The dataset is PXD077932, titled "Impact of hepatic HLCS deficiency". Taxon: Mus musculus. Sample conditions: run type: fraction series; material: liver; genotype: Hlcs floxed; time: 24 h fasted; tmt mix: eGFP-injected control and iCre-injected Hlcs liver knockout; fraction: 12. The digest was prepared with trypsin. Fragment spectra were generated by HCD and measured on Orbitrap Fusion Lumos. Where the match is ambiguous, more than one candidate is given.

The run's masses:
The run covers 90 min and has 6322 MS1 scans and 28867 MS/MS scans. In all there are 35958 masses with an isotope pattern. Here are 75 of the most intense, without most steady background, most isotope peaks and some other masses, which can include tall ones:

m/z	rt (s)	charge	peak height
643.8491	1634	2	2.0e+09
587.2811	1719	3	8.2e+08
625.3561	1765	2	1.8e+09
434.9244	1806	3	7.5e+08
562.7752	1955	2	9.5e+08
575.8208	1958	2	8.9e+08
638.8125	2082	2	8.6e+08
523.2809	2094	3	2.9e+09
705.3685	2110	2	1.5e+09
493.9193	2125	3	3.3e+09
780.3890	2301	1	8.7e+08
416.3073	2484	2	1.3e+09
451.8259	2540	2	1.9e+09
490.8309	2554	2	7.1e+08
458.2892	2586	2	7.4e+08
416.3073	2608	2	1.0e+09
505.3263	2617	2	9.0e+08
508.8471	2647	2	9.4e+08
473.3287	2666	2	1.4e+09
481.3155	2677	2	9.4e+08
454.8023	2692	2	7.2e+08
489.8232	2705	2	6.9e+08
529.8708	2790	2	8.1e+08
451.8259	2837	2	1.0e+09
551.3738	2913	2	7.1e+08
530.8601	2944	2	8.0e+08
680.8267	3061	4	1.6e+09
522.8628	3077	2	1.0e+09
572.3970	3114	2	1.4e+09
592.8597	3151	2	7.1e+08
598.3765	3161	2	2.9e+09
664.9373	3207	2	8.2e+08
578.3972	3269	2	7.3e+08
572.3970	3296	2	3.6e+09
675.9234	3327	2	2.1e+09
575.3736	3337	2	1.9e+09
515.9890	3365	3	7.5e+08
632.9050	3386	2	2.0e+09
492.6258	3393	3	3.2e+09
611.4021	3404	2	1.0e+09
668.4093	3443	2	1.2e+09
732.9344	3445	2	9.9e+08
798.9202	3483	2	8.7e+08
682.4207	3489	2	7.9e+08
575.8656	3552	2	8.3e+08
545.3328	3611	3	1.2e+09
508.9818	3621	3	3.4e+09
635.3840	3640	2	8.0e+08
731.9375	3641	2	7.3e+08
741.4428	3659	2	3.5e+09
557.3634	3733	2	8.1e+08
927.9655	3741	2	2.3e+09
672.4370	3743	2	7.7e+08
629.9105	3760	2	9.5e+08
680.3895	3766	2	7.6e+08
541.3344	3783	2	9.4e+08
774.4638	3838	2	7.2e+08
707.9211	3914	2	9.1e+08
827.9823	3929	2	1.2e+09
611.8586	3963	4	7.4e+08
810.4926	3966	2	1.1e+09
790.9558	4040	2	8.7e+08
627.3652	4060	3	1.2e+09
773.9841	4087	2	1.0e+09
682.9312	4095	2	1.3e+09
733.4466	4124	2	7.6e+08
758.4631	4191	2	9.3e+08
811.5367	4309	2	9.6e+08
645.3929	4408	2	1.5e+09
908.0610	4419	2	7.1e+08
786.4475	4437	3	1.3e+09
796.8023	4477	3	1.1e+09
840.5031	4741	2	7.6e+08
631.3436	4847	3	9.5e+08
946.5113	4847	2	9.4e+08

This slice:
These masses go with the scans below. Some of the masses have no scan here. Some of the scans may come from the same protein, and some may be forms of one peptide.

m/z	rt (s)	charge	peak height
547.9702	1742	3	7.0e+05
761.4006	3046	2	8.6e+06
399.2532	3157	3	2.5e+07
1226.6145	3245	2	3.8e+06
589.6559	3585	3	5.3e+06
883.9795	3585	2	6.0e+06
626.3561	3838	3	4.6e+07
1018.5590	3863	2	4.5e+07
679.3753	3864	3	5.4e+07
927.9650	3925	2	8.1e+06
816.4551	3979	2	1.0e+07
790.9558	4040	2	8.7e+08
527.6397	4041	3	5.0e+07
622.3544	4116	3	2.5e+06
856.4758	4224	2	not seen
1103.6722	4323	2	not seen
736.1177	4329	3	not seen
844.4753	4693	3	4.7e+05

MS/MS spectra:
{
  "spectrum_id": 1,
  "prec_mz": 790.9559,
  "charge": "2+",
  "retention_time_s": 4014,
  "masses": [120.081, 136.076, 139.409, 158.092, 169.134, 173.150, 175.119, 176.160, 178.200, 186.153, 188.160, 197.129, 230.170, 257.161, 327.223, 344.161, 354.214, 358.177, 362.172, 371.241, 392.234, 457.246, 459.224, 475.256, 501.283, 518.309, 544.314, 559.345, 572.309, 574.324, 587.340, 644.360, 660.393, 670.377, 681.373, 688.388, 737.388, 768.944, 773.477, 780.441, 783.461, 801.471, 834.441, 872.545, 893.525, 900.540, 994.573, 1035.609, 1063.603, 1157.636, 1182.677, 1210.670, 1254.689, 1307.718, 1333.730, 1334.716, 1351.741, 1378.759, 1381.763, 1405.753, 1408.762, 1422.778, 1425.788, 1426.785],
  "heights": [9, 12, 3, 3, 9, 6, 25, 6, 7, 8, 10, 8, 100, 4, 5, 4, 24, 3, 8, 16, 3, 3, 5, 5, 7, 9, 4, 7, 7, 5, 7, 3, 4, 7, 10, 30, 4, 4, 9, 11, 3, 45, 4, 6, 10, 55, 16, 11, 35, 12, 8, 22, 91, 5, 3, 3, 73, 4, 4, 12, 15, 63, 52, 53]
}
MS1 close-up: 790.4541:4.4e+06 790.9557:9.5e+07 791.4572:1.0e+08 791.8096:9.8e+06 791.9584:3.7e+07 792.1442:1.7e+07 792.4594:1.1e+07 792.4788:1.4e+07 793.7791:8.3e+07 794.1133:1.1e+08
What each peak is: 120.081 is immonium F; 136.076 is immonium Y; 158.092 is y_1-NH3; 169.134 is internal PV-CO; 175.119 is y_1; 197.129 is internal PV; 230.170 is intact tag; 257.161 is y_2-NH3; 327.223 is b_1; 344.161 is internal PYT-H2O; 354.214 is y_3-NH3; 362.172 is internal PYT; 371.241 is y_3; 475.256 is internal PYTI; 501.283 is y_4-NH3; 518.309 is y_4; 559.345 is a_3; 574.324 is internal PYTIV; 587.340 is b_3; 660.393 is a_4; 670.377 is b_4-H2O; 681.373 is y_5; 688.388 is b_4; 737.388 is internal PYTIVY; 773.477 is a_5; 780.441 is y_6; 783.461 is b_5-H2O; 801.471 is b_5; 872.545 is a_6; 893.525 is y_7; 900.540 is b_6; 994.573 is y_8; 1035.609 is a_7; 1063.603 is b_7; 1157.636 is y_9; 1182.677 is a_8; 1210.670 is b_8; 1254.689 is y_10; 1307.718 is b_9
Proposed sequence: (+229.16)-PPYTIVYFPVR, probability 0.99
Source protein: Glutathione S-transferase P 1 (Gstp1, P19157)

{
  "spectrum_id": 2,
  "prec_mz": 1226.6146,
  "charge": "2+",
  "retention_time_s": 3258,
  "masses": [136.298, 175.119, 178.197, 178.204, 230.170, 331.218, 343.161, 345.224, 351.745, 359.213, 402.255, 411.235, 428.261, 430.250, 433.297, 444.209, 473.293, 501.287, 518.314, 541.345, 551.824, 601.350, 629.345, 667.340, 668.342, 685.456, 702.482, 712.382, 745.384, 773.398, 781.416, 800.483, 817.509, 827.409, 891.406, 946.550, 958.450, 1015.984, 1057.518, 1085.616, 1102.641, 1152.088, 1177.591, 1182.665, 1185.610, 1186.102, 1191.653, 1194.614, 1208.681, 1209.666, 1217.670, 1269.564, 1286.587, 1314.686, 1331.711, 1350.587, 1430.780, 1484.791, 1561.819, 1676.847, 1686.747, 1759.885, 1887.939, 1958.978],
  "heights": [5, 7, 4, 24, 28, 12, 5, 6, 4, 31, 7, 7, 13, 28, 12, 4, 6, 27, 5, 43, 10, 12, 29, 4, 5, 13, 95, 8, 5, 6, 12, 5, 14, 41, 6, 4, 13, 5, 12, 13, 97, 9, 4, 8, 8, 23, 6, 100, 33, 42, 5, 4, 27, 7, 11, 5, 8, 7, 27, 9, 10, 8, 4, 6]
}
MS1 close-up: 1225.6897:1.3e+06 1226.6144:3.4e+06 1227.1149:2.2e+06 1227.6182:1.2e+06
What each peak is: 230.170 is intact tag; 331.218 is a_1; 359.213 is b_1; 402.255 is a_2; 430.250 is b_2; 433.297 is y_2; 473.293 is a_3; 501.287 is b_3; 601.350 is a_4; 629.345 is b_4; 685.456 is y_4-NH3; 702.482 is y_4; 712.382 is b_5-CH4SO; 781.416 is y_12++; 800.483 is y_5-NH3; 817.509 is y_5; 827.409 is b_6-CH4SO; 891.406 is b_6; 946.550 is y_6; 958.450 is b_7-CH4SO; 1057.518 is b_8-CH4SO; 1085.616 is y_8-NH3; 1102.641 is y_8; 1194.614 is p-CH4SO++; 1217.670 is y_9; 1286.587 is b_10-CH4SO; 1314.686 is y_10-NH3; 1331.711 is y_10; 1350.587 is b_10; 1430.780 is y_11; 1561.819 is y_12; 1676.847 is y_13; 1686.747 is b_14-CH4SO; 1759.885 is y_14-CH4SO; 1887.939 is y_15-CH4SO; 1958.978 is y_16-CH4SO
Proposed sequence: (+229.16)-EAAQM(+15.99)DMVNDGVEDLRGK(+229.16), probability 0.99
Source protein: Glutathione S-transferase P 1 (Gstp1, P19157)

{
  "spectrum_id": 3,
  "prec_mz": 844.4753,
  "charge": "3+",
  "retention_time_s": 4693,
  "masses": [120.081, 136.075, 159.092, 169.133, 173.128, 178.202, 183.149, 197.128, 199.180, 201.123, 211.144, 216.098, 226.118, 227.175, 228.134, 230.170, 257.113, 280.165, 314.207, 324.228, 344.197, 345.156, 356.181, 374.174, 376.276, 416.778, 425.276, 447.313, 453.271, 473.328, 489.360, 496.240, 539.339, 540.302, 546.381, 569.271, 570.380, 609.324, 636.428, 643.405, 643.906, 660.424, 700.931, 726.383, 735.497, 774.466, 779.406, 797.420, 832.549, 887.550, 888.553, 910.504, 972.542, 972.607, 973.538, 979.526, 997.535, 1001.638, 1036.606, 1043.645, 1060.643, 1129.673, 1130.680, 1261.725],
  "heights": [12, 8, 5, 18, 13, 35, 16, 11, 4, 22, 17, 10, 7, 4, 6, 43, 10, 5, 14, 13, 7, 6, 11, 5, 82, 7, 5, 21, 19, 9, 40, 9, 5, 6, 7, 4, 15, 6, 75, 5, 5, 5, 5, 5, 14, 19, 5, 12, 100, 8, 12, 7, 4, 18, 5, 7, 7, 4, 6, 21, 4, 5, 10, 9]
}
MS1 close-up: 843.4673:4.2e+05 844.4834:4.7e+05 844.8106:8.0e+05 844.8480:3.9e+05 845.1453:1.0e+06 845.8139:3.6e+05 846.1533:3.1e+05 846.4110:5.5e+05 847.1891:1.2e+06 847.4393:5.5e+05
What each peak is: 120.081 is immonium F; 159.092 is immonium W; 169.133 is internal PV-CO; 173.128 is a_2; 183.149 is internal PL-CO; 197.128 is internal PV; 199.180 is internal LL-CO; 201.123 is b_2; 211.144 is internal PL; 216.098 is internal SQ; 227.175 is internal LL; 228.134 is internal QV; 230.170 is intact tag; 280.165 is b_3-H2O; 324.228 is internal PLL; 344.197 is internal PVF; 345.156 is internal SWA; 376.276 is y_1; 416.778 is y_5++; 425.276 is internal TPLL; 453.271 is internal PLLE; 489.360 is y_2; 540.302 is internal PLLES; 636.428 is y_3; 726.383 is internal PLLESW; 735.497 is y_4; 832.549 is y_5; 972.607 is y_7-CH4SO; 979.526 is b_9-H2O; 997.535 is b_9; 1036.606 is y_7; 1043.645 is y_8-CH4SO
Proposed sequence: VTPLLESWALSQVAGM(+15.99)PVFLK(+229.16), probability 0.90
Source protein: Serine dehydratase-like (Sdsl, Q8R238)

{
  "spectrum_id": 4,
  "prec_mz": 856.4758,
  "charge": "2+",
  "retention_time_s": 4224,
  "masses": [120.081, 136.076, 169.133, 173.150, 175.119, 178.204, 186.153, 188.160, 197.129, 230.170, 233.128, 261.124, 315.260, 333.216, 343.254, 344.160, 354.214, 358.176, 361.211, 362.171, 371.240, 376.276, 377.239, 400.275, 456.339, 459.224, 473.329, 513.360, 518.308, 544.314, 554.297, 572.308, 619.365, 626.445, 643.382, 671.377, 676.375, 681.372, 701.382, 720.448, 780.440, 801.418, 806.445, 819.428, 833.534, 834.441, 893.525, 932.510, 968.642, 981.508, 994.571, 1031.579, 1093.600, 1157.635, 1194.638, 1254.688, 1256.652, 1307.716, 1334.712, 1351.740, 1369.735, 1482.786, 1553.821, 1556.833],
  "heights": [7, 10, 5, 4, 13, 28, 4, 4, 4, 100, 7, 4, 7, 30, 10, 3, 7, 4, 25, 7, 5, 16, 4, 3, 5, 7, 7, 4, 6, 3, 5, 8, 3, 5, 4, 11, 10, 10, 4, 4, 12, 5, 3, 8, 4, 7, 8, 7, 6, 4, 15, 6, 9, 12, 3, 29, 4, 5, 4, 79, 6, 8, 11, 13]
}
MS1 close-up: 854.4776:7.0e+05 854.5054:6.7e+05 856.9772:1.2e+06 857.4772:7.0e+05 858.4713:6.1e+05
Compared with scan 1, this peptide measures about 131.04 Da heavier. The peaks in common include that scan's y_3, y_4, y_5, y_6, y_7, y_8, y_9 and y_10. Shifted by that mass: scan 1's b_4 to 819.428 (b_5 here), b_5 to 932.510 (b_6 here), b_6 to 1031.579 (b_7 here), b_7 to 1194.638 (b_8 here).
What each peak is: 120.081 is immonium F; 136.076 is immonium Y; 169.133 is internal PV-CO; 175.119 is y_1; 197.129 is internal PV; 230.170 is intact tag; 233.128 is internal PY-CO; 261.124 is internal PY; 333.216 is a_1; 344.160 is internal PYT-H2O; 354.214 is y_3-NH3; 358.176 is internal PPY; 361.211 is b_1; 362.171 is internal PYT; 371.240 is y_3; 459.224 is internal PPYT; 518.308 is y_4; 572.308 is internal PPYTI; 671.377 is internal PPYTIV; 676.375 is y_11++; 681.372 is y_5; 780.440 is y_6; 801.418 is b_5-H2O; 819.428 is b_5; 893.525 is y_7; 932.510 is b_6; 994.571 is y_8; 1031.579 is b_7; 1157.635 is y_9; 1194.638 is b_8; 1254.688 is y_10; 1334.712 is y_11-NH3; 1351.740 is y_11
Proposed sequence: (+229.16)-MPPYTIVYFPVR, probability 0.99
Source protein: Glutathione S-transferase P 1 (Gstp1, P19157)

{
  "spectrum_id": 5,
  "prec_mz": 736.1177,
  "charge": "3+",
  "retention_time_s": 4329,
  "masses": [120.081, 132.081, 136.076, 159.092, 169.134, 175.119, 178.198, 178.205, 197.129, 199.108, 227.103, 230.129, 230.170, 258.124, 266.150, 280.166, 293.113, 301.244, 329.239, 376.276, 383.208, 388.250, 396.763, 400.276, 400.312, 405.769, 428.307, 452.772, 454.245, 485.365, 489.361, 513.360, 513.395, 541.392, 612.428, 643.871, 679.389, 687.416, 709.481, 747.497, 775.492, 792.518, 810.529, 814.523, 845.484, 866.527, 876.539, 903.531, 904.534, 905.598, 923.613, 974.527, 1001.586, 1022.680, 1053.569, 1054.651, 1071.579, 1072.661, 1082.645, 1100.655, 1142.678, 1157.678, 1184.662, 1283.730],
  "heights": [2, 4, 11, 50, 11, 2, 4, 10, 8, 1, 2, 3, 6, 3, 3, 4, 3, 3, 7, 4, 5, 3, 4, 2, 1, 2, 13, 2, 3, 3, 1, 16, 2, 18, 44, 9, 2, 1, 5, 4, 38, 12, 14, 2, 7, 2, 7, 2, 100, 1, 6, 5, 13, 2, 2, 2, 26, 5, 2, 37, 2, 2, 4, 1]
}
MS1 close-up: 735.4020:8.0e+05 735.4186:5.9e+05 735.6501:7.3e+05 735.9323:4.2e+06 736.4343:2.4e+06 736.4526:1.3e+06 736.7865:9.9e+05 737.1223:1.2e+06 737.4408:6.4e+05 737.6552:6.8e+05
What each peak is: 175.119 is y_1; 230.170 is intact tag; 400.276 is b_2; 485.365 is a_3; 513.360 is b_3; 687.416 is y_6; 709.481 is b_5; 792.518 is b_6-H2O; 810.529 is b_6; 845.484 is y_8; 905.598 is b_7-H2O; 923.613 is b_7; 974.527 is y_9; 1022.680 is b_8; 1053.569 is y_10-H2O; 1071.579 is y_10; 1184.662 is y_11; 1283.730 is y_12
Proposed sequence: (+229.16)-LGIPVTIVLPEGTSVQVVR, probability 0.98
Source protein: Serine dehydratase-like (Sdsl, Q8R238)

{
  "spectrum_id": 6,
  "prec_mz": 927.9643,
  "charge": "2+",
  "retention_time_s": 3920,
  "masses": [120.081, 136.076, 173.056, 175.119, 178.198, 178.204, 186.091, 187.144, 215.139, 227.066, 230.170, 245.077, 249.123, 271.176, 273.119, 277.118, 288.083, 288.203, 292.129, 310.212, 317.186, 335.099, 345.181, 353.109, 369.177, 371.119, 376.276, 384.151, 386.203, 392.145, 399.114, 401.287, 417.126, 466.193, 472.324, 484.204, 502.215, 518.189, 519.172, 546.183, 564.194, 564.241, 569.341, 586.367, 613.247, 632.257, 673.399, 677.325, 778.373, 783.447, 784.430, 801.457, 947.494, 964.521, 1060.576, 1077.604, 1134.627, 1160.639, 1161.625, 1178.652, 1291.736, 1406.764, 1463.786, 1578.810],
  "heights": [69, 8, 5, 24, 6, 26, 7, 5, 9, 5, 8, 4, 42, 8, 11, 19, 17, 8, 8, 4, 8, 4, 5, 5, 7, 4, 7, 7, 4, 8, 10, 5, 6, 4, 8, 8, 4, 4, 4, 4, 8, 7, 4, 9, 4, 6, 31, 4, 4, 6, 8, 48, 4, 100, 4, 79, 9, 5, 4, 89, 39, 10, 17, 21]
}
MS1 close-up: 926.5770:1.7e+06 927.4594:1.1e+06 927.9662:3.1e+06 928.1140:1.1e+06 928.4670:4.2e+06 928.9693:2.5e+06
What each peak is: 120.081 is immonium F; 136.076 is immonium Y; 173.056 is internal DG; 175.119 is y_1; 187.144 is internal LT-CO; 215.139 is internal LT; 227.066 is internal ED-H2O; 245.077 is internal ED; 249.123 is a_2; 271.176 is y_2-NH3; 273.119 is internal SNA; 277.118 is b_2; 288.083 is internal DGD; 288.203 is y_2; 292.129 is internal YQ; 386.203 is internal SNAI; 392.145 is b_3; 401.287 is y_3; 417.126 is internal EDGD; 472.324 is y_4; 546.183 is b_5-H2O; 564.194 is b_5; 569.341 is y_5-NH3; 586.367 is y_5; 673.399 is y_6; 783.447 is y_7-H2O; 784.430 is y_7-NH3; 801.457 is y_7; 947.494 is y_8-NH3; 964.521 is y_8; 1060.576 is y_9-NH3; 1077.604 is y_9; 1160.639 is y_10-H2O; 1161.625 is y_10-NH3; 1178.652 is y_10; 1291.736 is y_11; 1406.764 is y_12; 1463.786 is y_13; 1578.810 is y_14
Proposed sequence: FEDGDLTLYQSNAILR, probability 0.99
Source protein: Glutathione S-transferase P 1 (Gstp1, P19157) (or a close relative)

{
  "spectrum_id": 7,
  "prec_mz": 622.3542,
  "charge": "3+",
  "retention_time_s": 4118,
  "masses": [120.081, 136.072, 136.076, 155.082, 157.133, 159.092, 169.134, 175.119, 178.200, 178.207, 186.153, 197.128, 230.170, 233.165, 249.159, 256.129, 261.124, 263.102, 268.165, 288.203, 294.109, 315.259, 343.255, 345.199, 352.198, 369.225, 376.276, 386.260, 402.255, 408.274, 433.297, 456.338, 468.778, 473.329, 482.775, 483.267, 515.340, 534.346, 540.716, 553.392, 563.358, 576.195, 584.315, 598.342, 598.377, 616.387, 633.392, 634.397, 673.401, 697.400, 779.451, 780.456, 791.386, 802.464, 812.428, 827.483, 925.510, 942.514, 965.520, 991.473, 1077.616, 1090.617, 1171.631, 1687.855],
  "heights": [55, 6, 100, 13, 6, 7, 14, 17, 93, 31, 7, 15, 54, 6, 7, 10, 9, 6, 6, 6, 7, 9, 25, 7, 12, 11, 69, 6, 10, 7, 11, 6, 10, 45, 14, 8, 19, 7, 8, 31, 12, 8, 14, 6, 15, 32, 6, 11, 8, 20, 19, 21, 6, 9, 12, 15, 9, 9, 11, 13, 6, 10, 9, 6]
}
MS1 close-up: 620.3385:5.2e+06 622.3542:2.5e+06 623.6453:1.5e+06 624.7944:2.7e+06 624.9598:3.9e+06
What each peak is: no ion series assigned
Proposed sequence: none found

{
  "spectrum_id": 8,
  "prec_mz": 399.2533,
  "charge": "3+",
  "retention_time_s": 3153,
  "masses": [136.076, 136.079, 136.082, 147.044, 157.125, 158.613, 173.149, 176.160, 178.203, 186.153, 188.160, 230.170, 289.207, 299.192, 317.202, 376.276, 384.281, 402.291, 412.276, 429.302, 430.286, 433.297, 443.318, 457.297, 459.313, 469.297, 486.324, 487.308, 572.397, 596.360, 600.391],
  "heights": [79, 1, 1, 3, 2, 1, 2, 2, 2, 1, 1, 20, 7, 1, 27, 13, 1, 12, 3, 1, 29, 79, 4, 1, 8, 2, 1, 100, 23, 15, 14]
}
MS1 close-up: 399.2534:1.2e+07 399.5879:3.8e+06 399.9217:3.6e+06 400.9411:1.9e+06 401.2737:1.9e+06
What each peak is: 136.076 is immonium Y; 230.170 is intact tag; 289.207 is a_1; 317.202 is b_1; 376.276 is y_1; 402.291 is a_2; 412.276 is b_2-H2O; 430.286 is b_2; 433.297 is y_2; 459.313 is a_3; 469.297 is b_3-H2O; 487.308 is b_3; 572.397 is a_4; 596.360 is y_3; 600.391 is b_4
Proposed sequence: (+229.16)-SLGLYGK(+229.16), probability 0.99
Source protein: Glutathione S-transferase P 1 (Gstp1, P19157) (or a close relative)

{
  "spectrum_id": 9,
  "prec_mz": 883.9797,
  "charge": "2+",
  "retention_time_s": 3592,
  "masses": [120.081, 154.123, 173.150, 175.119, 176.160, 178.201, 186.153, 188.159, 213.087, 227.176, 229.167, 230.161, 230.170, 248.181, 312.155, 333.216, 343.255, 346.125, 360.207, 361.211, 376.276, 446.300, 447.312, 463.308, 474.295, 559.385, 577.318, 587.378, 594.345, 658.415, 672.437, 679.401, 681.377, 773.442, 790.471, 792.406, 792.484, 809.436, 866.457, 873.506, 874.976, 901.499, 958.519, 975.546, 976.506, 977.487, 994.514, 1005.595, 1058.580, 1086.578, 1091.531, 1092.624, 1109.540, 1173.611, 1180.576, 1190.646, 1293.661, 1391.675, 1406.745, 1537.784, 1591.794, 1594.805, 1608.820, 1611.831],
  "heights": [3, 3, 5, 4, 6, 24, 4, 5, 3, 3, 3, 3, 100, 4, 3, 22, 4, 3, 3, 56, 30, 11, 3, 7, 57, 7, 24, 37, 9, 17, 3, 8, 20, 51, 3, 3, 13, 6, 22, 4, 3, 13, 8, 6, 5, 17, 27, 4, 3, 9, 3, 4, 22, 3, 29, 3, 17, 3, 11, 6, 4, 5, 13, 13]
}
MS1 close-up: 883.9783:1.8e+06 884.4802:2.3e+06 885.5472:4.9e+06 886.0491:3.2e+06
What each peak is: 227.176 is internal LL; 230.170 is intact tag; 333.216 is a_1; 361.211 is b_1; 376.276 is y_1; 446.300 is a_2; 474.295 is b_2; 559.385 is a_3; 577.318 is y_2-NH3; 587.378 is b_3; 594.345 is y_2; 658.415 is b_4; 681.377 is y_3; 773.442 is b_5; 792.406 is y_4-NH3; 809.436 is y_4; 866.457 is y_5; 873.506 is a_6; 874.976 is p-H2O++; 901.499 is b_6; 958.519 is b_7; 976.506 is y_6-H2O; 977.487 is y_6-NH3; 994.514 is y_6; 1058.580 is a_8; 1086.578 is b_8; 1091.531 is y_7-H2O; 1109.540 is y_7; 1173.611 is b_9; 1180.576 is y_8; 1293.661 is y_9; 1391.675 is b_10; 1406.745 is y_10
Proposed sequence: (+229.16)-MLLADQGQSW(+31.99)K(+229.16), probability 0.90
Source protein: Glutathione S-transferase P 1 (Gstp1, P19157) (or a close relative)

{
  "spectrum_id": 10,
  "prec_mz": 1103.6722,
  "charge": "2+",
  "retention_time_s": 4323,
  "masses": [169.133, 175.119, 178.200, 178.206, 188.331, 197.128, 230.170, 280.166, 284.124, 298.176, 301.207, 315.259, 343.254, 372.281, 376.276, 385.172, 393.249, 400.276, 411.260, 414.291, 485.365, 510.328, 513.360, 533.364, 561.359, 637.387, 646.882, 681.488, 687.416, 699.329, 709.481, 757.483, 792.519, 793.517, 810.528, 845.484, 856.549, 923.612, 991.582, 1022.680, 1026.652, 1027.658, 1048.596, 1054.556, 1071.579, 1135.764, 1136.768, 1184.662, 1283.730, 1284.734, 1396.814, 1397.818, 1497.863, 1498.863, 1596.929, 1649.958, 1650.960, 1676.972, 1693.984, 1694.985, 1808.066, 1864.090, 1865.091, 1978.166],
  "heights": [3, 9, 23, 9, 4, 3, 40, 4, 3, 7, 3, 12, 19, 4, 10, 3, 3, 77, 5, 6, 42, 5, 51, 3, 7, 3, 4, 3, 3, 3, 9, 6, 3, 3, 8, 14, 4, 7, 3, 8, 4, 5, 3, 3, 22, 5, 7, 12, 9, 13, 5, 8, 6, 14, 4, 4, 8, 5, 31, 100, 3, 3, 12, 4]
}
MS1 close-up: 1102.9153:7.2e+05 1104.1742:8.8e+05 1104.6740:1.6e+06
The same neutral mass as scan 5, at another charge and at about the same time. Shared peaks include that scan's b_7, b_8, y_1, y_6, y_8, y_10, y_11 and y_12.
What each peak is: 169.133 is internal PV-CO; 175.119 is y_1; 197.128 is internal PV; 230.170 is intact tag; 280.166 is internal PVT-H2O; 284.124 is internal PEG; 298.176 is internal PVT; 315.259 is a_1; 343.254 is b_1; 372.281 is a_2; 385.172 is internal PEGT; 400.276 is b_2; 411.260 is internal IPVT; 485.365 is a_3; 510.328 is internal PVTIV; 513.360 is b_3; 681.488 is a_5; 687.416 is y_6; 709.481 is b_5; 792.519 is b_6-H2O; 810.528 is b_6; 845.484 is y_8; 923.612 is b_7; 1022.680 is b_8; 1054.556 is y_10-NH3; 1071.579 is y_10; 1135.764 is b_9; 1136.768 is b_9 M+1; 1184.662 is y_11; 1283.730 is y_12; 1284.734 is y_12 M+1; 1396.814 is y_13; 1397.818 is y_13 M+1; 1497.863 is y_14; 1596.929 is y_15; 1676.972 is y_16-NH3; 1693.984 is y_16; 1864.090 is y_18
Proposed sequence: (+229.16)-LGIPVTIVLPEGTSVQVVR, probability 0.99
Source protein: Serine dehydratase-like (Sdsl, Q8R238)

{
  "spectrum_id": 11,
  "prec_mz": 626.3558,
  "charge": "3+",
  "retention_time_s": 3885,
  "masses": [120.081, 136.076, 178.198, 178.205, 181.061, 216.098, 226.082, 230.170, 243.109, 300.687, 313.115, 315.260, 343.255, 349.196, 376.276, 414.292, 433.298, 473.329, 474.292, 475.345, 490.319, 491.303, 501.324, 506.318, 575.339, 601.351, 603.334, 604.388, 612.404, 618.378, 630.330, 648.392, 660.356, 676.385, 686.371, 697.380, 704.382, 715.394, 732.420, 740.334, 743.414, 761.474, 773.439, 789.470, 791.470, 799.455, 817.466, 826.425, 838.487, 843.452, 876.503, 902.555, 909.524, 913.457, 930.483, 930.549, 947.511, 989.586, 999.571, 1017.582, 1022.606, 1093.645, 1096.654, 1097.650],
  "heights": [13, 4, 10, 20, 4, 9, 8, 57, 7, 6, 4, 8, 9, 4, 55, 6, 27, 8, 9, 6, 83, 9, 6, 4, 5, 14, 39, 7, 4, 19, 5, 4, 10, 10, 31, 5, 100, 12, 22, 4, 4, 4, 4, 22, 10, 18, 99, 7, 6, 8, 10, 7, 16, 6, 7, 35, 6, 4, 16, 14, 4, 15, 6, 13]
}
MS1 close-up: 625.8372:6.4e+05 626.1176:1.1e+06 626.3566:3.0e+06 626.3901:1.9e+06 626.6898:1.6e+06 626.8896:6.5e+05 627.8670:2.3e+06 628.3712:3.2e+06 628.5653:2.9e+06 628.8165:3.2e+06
What each peak is: 120.081 is immonium F; 216.098 is internal SQ; 230.170 is intact tag; 243.109 is internal QN; 376.276 is y_1; 433.298 is y_2; 474.292 is b_2; 490.319 is y_3; 575.339 is a_3; 601.351 is y_4-NH3; 603.334 is b_3; 618.378 is y_4; 676.385 is a_4; 686.371 is b_4-H2O; 704.382 is b_4; 715.394 is y_5-NH3; 732.420 is y_5; 789.470 is a_5; 799.455 is b_5-H2O; 817.466 is b_5; 843.452 is y_6-NH3; 902.555 is a_6; 930.483 is y_7-NH3; 930.549 is b_6; 947.511 is y_7; 989.586 is a_7; 999.571 is b_7-H2O; 1017.582 is b_7
Proposed sequence: (+229.16)-PFETLLSQNQGGK(+229.16), probability 0.99
Source protein: Glutathione S-transferase P 1 (Gstp1, P19157) (or a close relative)

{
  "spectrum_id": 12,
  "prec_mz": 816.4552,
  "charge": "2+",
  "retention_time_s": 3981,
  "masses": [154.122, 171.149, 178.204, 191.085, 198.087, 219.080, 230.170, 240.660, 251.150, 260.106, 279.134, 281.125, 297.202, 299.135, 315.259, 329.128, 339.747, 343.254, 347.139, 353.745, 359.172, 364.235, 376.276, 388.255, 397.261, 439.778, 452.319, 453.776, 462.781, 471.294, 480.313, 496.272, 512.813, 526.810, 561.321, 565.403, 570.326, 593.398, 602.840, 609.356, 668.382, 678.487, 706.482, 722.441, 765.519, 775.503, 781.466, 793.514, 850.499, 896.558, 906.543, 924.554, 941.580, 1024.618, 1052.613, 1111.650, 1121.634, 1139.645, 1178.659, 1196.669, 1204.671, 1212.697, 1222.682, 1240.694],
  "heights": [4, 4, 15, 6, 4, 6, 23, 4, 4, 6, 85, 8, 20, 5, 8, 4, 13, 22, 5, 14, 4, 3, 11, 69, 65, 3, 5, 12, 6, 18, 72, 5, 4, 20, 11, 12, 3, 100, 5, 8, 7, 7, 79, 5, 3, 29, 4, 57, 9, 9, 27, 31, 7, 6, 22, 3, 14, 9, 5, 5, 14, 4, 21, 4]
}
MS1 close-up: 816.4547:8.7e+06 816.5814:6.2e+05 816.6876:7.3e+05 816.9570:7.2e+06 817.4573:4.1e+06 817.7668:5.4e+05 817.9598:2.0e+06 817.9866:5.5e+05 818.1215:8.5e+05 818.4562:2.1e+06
What each peak is: 191.085 is internal SM-CO; 219.080 is internal SM; 230.170 is intact tag; 251.150 is internal HL; 260.106 is internal MQ; 279.134 is y_2; 315.259 is a_1; 329.128 is internal SMQ-H2O; 343.254 is b_1; 347.139 is internal SMQ; 364.235 is internal HLI; 452.319 is a_2; 453.776 is b_6-H2O++; 462.781 is b_6++; 480.313 is b_2; 526.810 is b_7++; 561.321 is b_8-H2O++; 565.403 is a_3; 570.326 is b_8++; 593.398 is b_3; 668.382 is b_10-H2O++; 678.487 is a_4; 706.482 is b_4; 765.519 is a_5; 775.503 is b_5-H2O; 793.514 is b_5; 896.558 is a_6; 906.543 is b_6-H2O; 924.554 is b_6; 1024.618 is a_7; 1052.613 is b_7; 1111.650 is a_8; 1121.634 is b_8-H2O; 1139.645 is b_8; 1212.697 is a_9; 1222.682 is b_9-H2O; 1240.694 is b_9
Proposed sequence: (+229.16)-IHLISMQSTIPY, probability 0.99
Source protein: Fibrinogen gamma chain (Fgg, Q8VCM7)

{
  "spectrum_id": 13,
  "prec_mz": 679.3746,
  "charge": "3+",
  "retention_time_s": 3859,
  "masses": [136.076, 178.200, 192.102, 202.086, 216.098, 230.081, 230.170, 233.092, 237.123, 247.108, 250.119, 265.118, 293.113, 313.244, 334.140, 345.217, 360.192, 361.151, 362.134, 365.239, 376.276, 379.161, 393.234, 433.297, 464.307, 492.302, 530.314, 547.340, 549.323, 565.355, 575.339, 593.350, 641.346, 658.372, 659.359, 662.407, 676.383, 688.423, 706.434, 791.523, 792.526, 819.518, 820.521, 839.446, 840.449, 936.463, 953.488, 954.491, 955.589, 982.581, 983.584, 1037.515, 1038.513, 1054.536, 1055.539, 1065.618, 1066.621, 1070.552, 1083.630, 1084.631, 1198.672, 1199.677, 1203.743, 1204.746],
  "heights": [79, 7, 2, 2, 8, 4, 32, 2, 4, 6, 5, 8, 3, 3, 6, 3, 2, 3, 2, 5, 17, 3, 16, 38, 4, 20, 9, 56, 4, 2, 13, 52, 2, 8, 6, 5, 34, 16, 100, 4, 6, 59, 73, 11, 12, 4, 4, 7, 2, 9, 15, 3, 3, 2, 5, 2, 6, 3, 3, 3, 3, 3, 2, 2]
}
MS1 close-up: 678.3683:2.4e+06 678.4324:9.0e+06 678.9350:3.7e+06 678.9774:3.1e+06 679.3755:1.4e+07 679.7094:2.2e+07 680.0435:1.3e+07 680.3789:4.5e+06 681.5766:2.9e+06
What each peak is: 136.076 is immonium Y; 216.098 is internal TN; 230.170 is intact tag; 237.123 is internal YT-CO; 247.108 is internal YT-H2O; 265.118 is internal YT; 293.113 is internal YE; 361.151 is internal YTN-H2O; 365.239 is a_1; 376.276 is y_1; 379.161 is internal YTN; 393.234 is b_1; 433.297 is y_2; 464.307 is a_2; 492.302 is b_2; 530.314 is y_3-NH3; 547.340 is y_3; 565.355 is a_3; 575.339 is b_3-H2O; 593.350 is b_3; 658.372 is y_4-H2O; 659.359 is y_4-NH3; 676.383 is y_4; 688.423 is b_4-H2O; 706.434 is b_4; 791.523 is a_5; 819.518 is b_5; 839.446 is y_5; 840.449 is y_5 M+1; 936.463 is y_6-NH3; 953.488 is y_6; 982.581 is b_6; 1037.515 is y_7-NH3; 1038.513 is y_7-NH3 M+1; 1054.536 is y_7; 1065.618 is b_7-H2O; 1083.630 is b_7
Proposed sequence: (+229.16)-YVTLIYTNYENGK(+229.16), probability 0.99
Source protein: Glutathione S-transferase P 1 (Gstp1, P19157)

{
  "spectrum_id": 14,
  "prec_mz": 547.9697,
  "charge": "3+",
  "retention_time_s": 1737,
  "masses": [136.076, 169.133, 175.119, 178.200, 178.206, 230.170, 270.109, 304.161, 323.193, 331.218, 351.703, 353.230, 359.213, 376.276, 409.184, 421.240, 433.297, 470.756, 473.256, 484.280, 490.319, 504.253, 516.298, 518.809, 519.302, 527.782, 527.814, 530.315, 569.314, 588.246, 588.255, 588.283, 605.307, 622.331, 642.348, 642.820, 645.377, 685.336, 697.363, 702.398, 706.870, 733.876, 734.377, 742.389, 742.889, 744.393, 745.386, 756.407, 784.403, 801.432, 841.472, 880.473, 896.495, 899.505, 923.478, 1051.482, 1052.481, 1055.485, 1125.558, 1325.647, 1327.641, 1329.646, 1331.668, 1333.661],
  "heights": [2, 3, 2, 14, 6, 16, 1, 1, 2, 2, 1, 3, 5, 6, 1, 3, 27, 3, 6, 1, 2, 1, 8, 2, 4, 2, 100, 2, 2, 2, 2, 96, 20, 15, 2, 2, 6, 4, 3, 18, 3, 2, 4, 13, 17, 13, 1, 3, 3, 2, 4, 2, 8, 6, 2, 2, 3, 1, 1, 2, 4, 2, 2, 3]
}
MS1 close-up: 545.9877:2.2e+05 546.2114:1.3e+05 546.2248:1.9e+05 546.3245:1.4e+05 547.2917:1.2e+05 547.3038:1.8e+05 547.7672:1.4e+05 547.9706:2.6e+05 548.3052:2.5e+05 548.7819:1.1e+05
What each peak is: 230.170 is intact tag; 270.109 is internal GPD; 323.193 is y_4++; 331.218 is a_1; 351.703 is y_5++; 353.230 is internal PVR; 359.213 is b_1; 376.276 is y_1; 421.240 is y_6-NH3++; 433.297 is y_2; 470.756 is b_6++; 473.256 is b_2; 518.809 is y_8-H2O++; 519.302 is y_8-NH3++; 527.814 is y_8++; 530.315 is y_3-H2O; 588.283 is b_3; 605.307 is b_9++; 622.331 is internal PVRGPD; 642.348 is y_10++; 645.377 is y_4; 685.336 is b_4; 702.398 is y_5; 756.407 is a_5; 784.403 is b_5; 841.472 is y_6-NH3; 923.478 is b_6-NH3
Proposed sequence: (+229.16)-ENDPVRGPDGK(+229.16), probability 0.99
Source protein: Serine peptidase inhibitor, Kazal type 5 (Spink5, Q148R4)

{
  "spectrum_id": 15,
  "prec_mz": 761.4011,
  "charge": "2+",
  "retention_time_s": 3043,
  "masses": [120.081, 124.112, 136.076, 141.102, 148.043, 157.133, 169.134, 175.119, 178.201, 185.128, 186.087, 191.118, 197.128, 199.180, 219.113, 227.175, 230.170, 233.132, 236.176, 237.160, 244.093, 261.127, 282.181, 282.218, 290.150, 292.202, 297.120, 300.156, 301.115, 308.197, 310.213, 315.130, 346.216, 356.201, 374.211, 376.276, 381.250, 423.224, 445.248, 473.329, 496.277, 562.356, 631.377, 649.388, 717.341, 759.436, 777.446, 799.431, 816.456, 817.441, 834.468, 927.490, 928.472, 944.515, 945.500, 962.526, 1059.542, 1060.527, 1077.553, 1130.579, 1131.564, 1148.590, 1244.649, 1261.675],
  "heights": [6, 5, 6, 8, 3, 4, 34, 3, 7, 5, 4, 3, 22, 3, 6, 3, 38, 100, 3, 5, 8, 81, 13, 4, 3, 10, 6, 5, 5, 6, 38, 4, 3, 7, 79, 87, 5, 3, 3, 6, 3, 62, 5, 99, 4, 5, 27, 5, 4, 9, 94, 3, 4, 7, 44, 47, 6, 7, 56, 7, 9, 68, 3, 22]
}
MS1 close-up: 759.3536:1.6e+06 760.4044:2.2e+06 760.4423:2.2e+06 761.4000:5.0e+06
What each peak is: 157.133 is internal LA-CO; 185.128 is internal LA; 186.087 is internal QG; 197.128 is b_2-CH4SO; 199.180 is internal LL-CO; 227.175 is internal LL; 230.170 is intact tag; 233.132 is a_2; 244.093 is internal DQ; 261.127 is b_2; 300.156 is internal LAD; 301.115 is internal DQG; 310.213 is b_3-CH4SO; 315.130 is internal ADQ; 346.216 is a_3; 356.201 is b_3-H2O; 374.211 is b_3; 376.276 is y_1; 381.250 is b_4-CH4SO; 445.248 is b_4; 496.277 is b_5-CH4SO; 562.356 is y_2; 631.377 is y_3-H2O; 649.388 is y_3; 759.436 is y_4-H2O; 777.446 is y_4; 816.456 is y_5-H2O; 817.441 is y_5-NH3; 834.468 is y_5; 944.515 is y_6-H2O; 945.500 is y_6-NH3; 962.526 is y_6; 1059.542 is y_7-H2O; 1060.527 is y_7-NH3; 1077.553 is y_7; 1130.579 is y_8-H2O; 1131.564 is y_8-NH3; 1148.590 is y_8; 1244.649 is y_9-NH3; 1261.675 is y_9
Proposed sequence: M(+15.99)LLADQGQSWK(+229.16), probability 0.99
Source protein: Glutathione S-transferase P 1 (Gstp1, P19157) (or a close relative)

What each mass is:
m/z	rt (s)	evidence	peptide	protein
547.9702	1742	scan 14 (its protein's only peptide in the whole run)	(+229.16)-ENDPVRGPDGK(+229.16)	Spink5 (rests on one peptide)
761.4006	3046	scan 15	M(+15.99)LLADQGQSWK(+229.16)	Gstp1 (or a close relative)
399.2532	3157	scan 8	(+229.16)-SLGLYGK(+229.16)	Gstp1 (or a close relative)
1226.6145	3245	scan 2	(+229.16)-EAAQM(+15.99)DMVNDGVEDLRGK(+229.16)	Gstp1
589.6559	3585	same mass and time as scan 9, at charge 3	(+229.16)-MLLADQGQSW(+31.99)K(+229.16)	Gstp1 (or a close relative)
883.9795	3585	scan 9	(+229.16)-MLLADQGQSW(+31.99)K(+229.16)	Gstp1 (or a close relative)
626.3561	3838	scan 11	(+229.16)-PFETLLSQNQGGK(+229.16)	Gstp1 (or a close relative)
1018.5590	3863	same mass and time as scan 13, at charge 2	(+229.16)-YVTLIYTNYENGK(+229.16)	Gstp1
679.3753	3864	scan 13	(+229.16)-YVTLIYTNYENGK(+229.16)	Gstp1
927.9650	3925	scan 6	FEDGDLTLYQSNAILR	Gstp1 (or a close relative)
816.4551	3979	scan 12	(+229.16)-IHLISMQSTIPY	Fgg
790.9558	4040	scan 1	(+229.16)-PPYTIVYFPVR	Gstp1
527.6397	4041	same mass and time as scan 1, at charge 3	(+229.16)-PPYTIVYFPVR	Gstp1
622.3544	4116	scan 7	unassigned	-
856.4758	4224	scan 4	(+229.16)-MPPYTIVYFPVR	Gstp1
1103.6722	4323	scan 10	(+229.16)-LGIPVTIVLPEGTSVQVVR	Sdsl
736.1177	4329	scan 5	(+229.16)-LGIPVTIVLPEGTSVQVVR	Sdsl
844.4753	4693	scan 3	VTPLLESWALSQVAGM(+15.99)PVFLK(+229.16)	Sdsl

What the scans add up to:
- Scans 1, 2, 4, 6, 8, 9, 11, 13 and 15: 8 peptides of Glutathione S-transferase P 1 (Gstp1, P19157). These scans cover residues 1-12, 20-30, 56-71, 76-82, 86-116 and 129-141 of its 210 residues. 4 of the peptides could also come from a close relative.
- Scans 3, 5 and 10: 2 peptides of Serine dehydratase-like (Sdsl, Q8R238). These scans cover residues 17-37 and 86-104 of its 329 residues.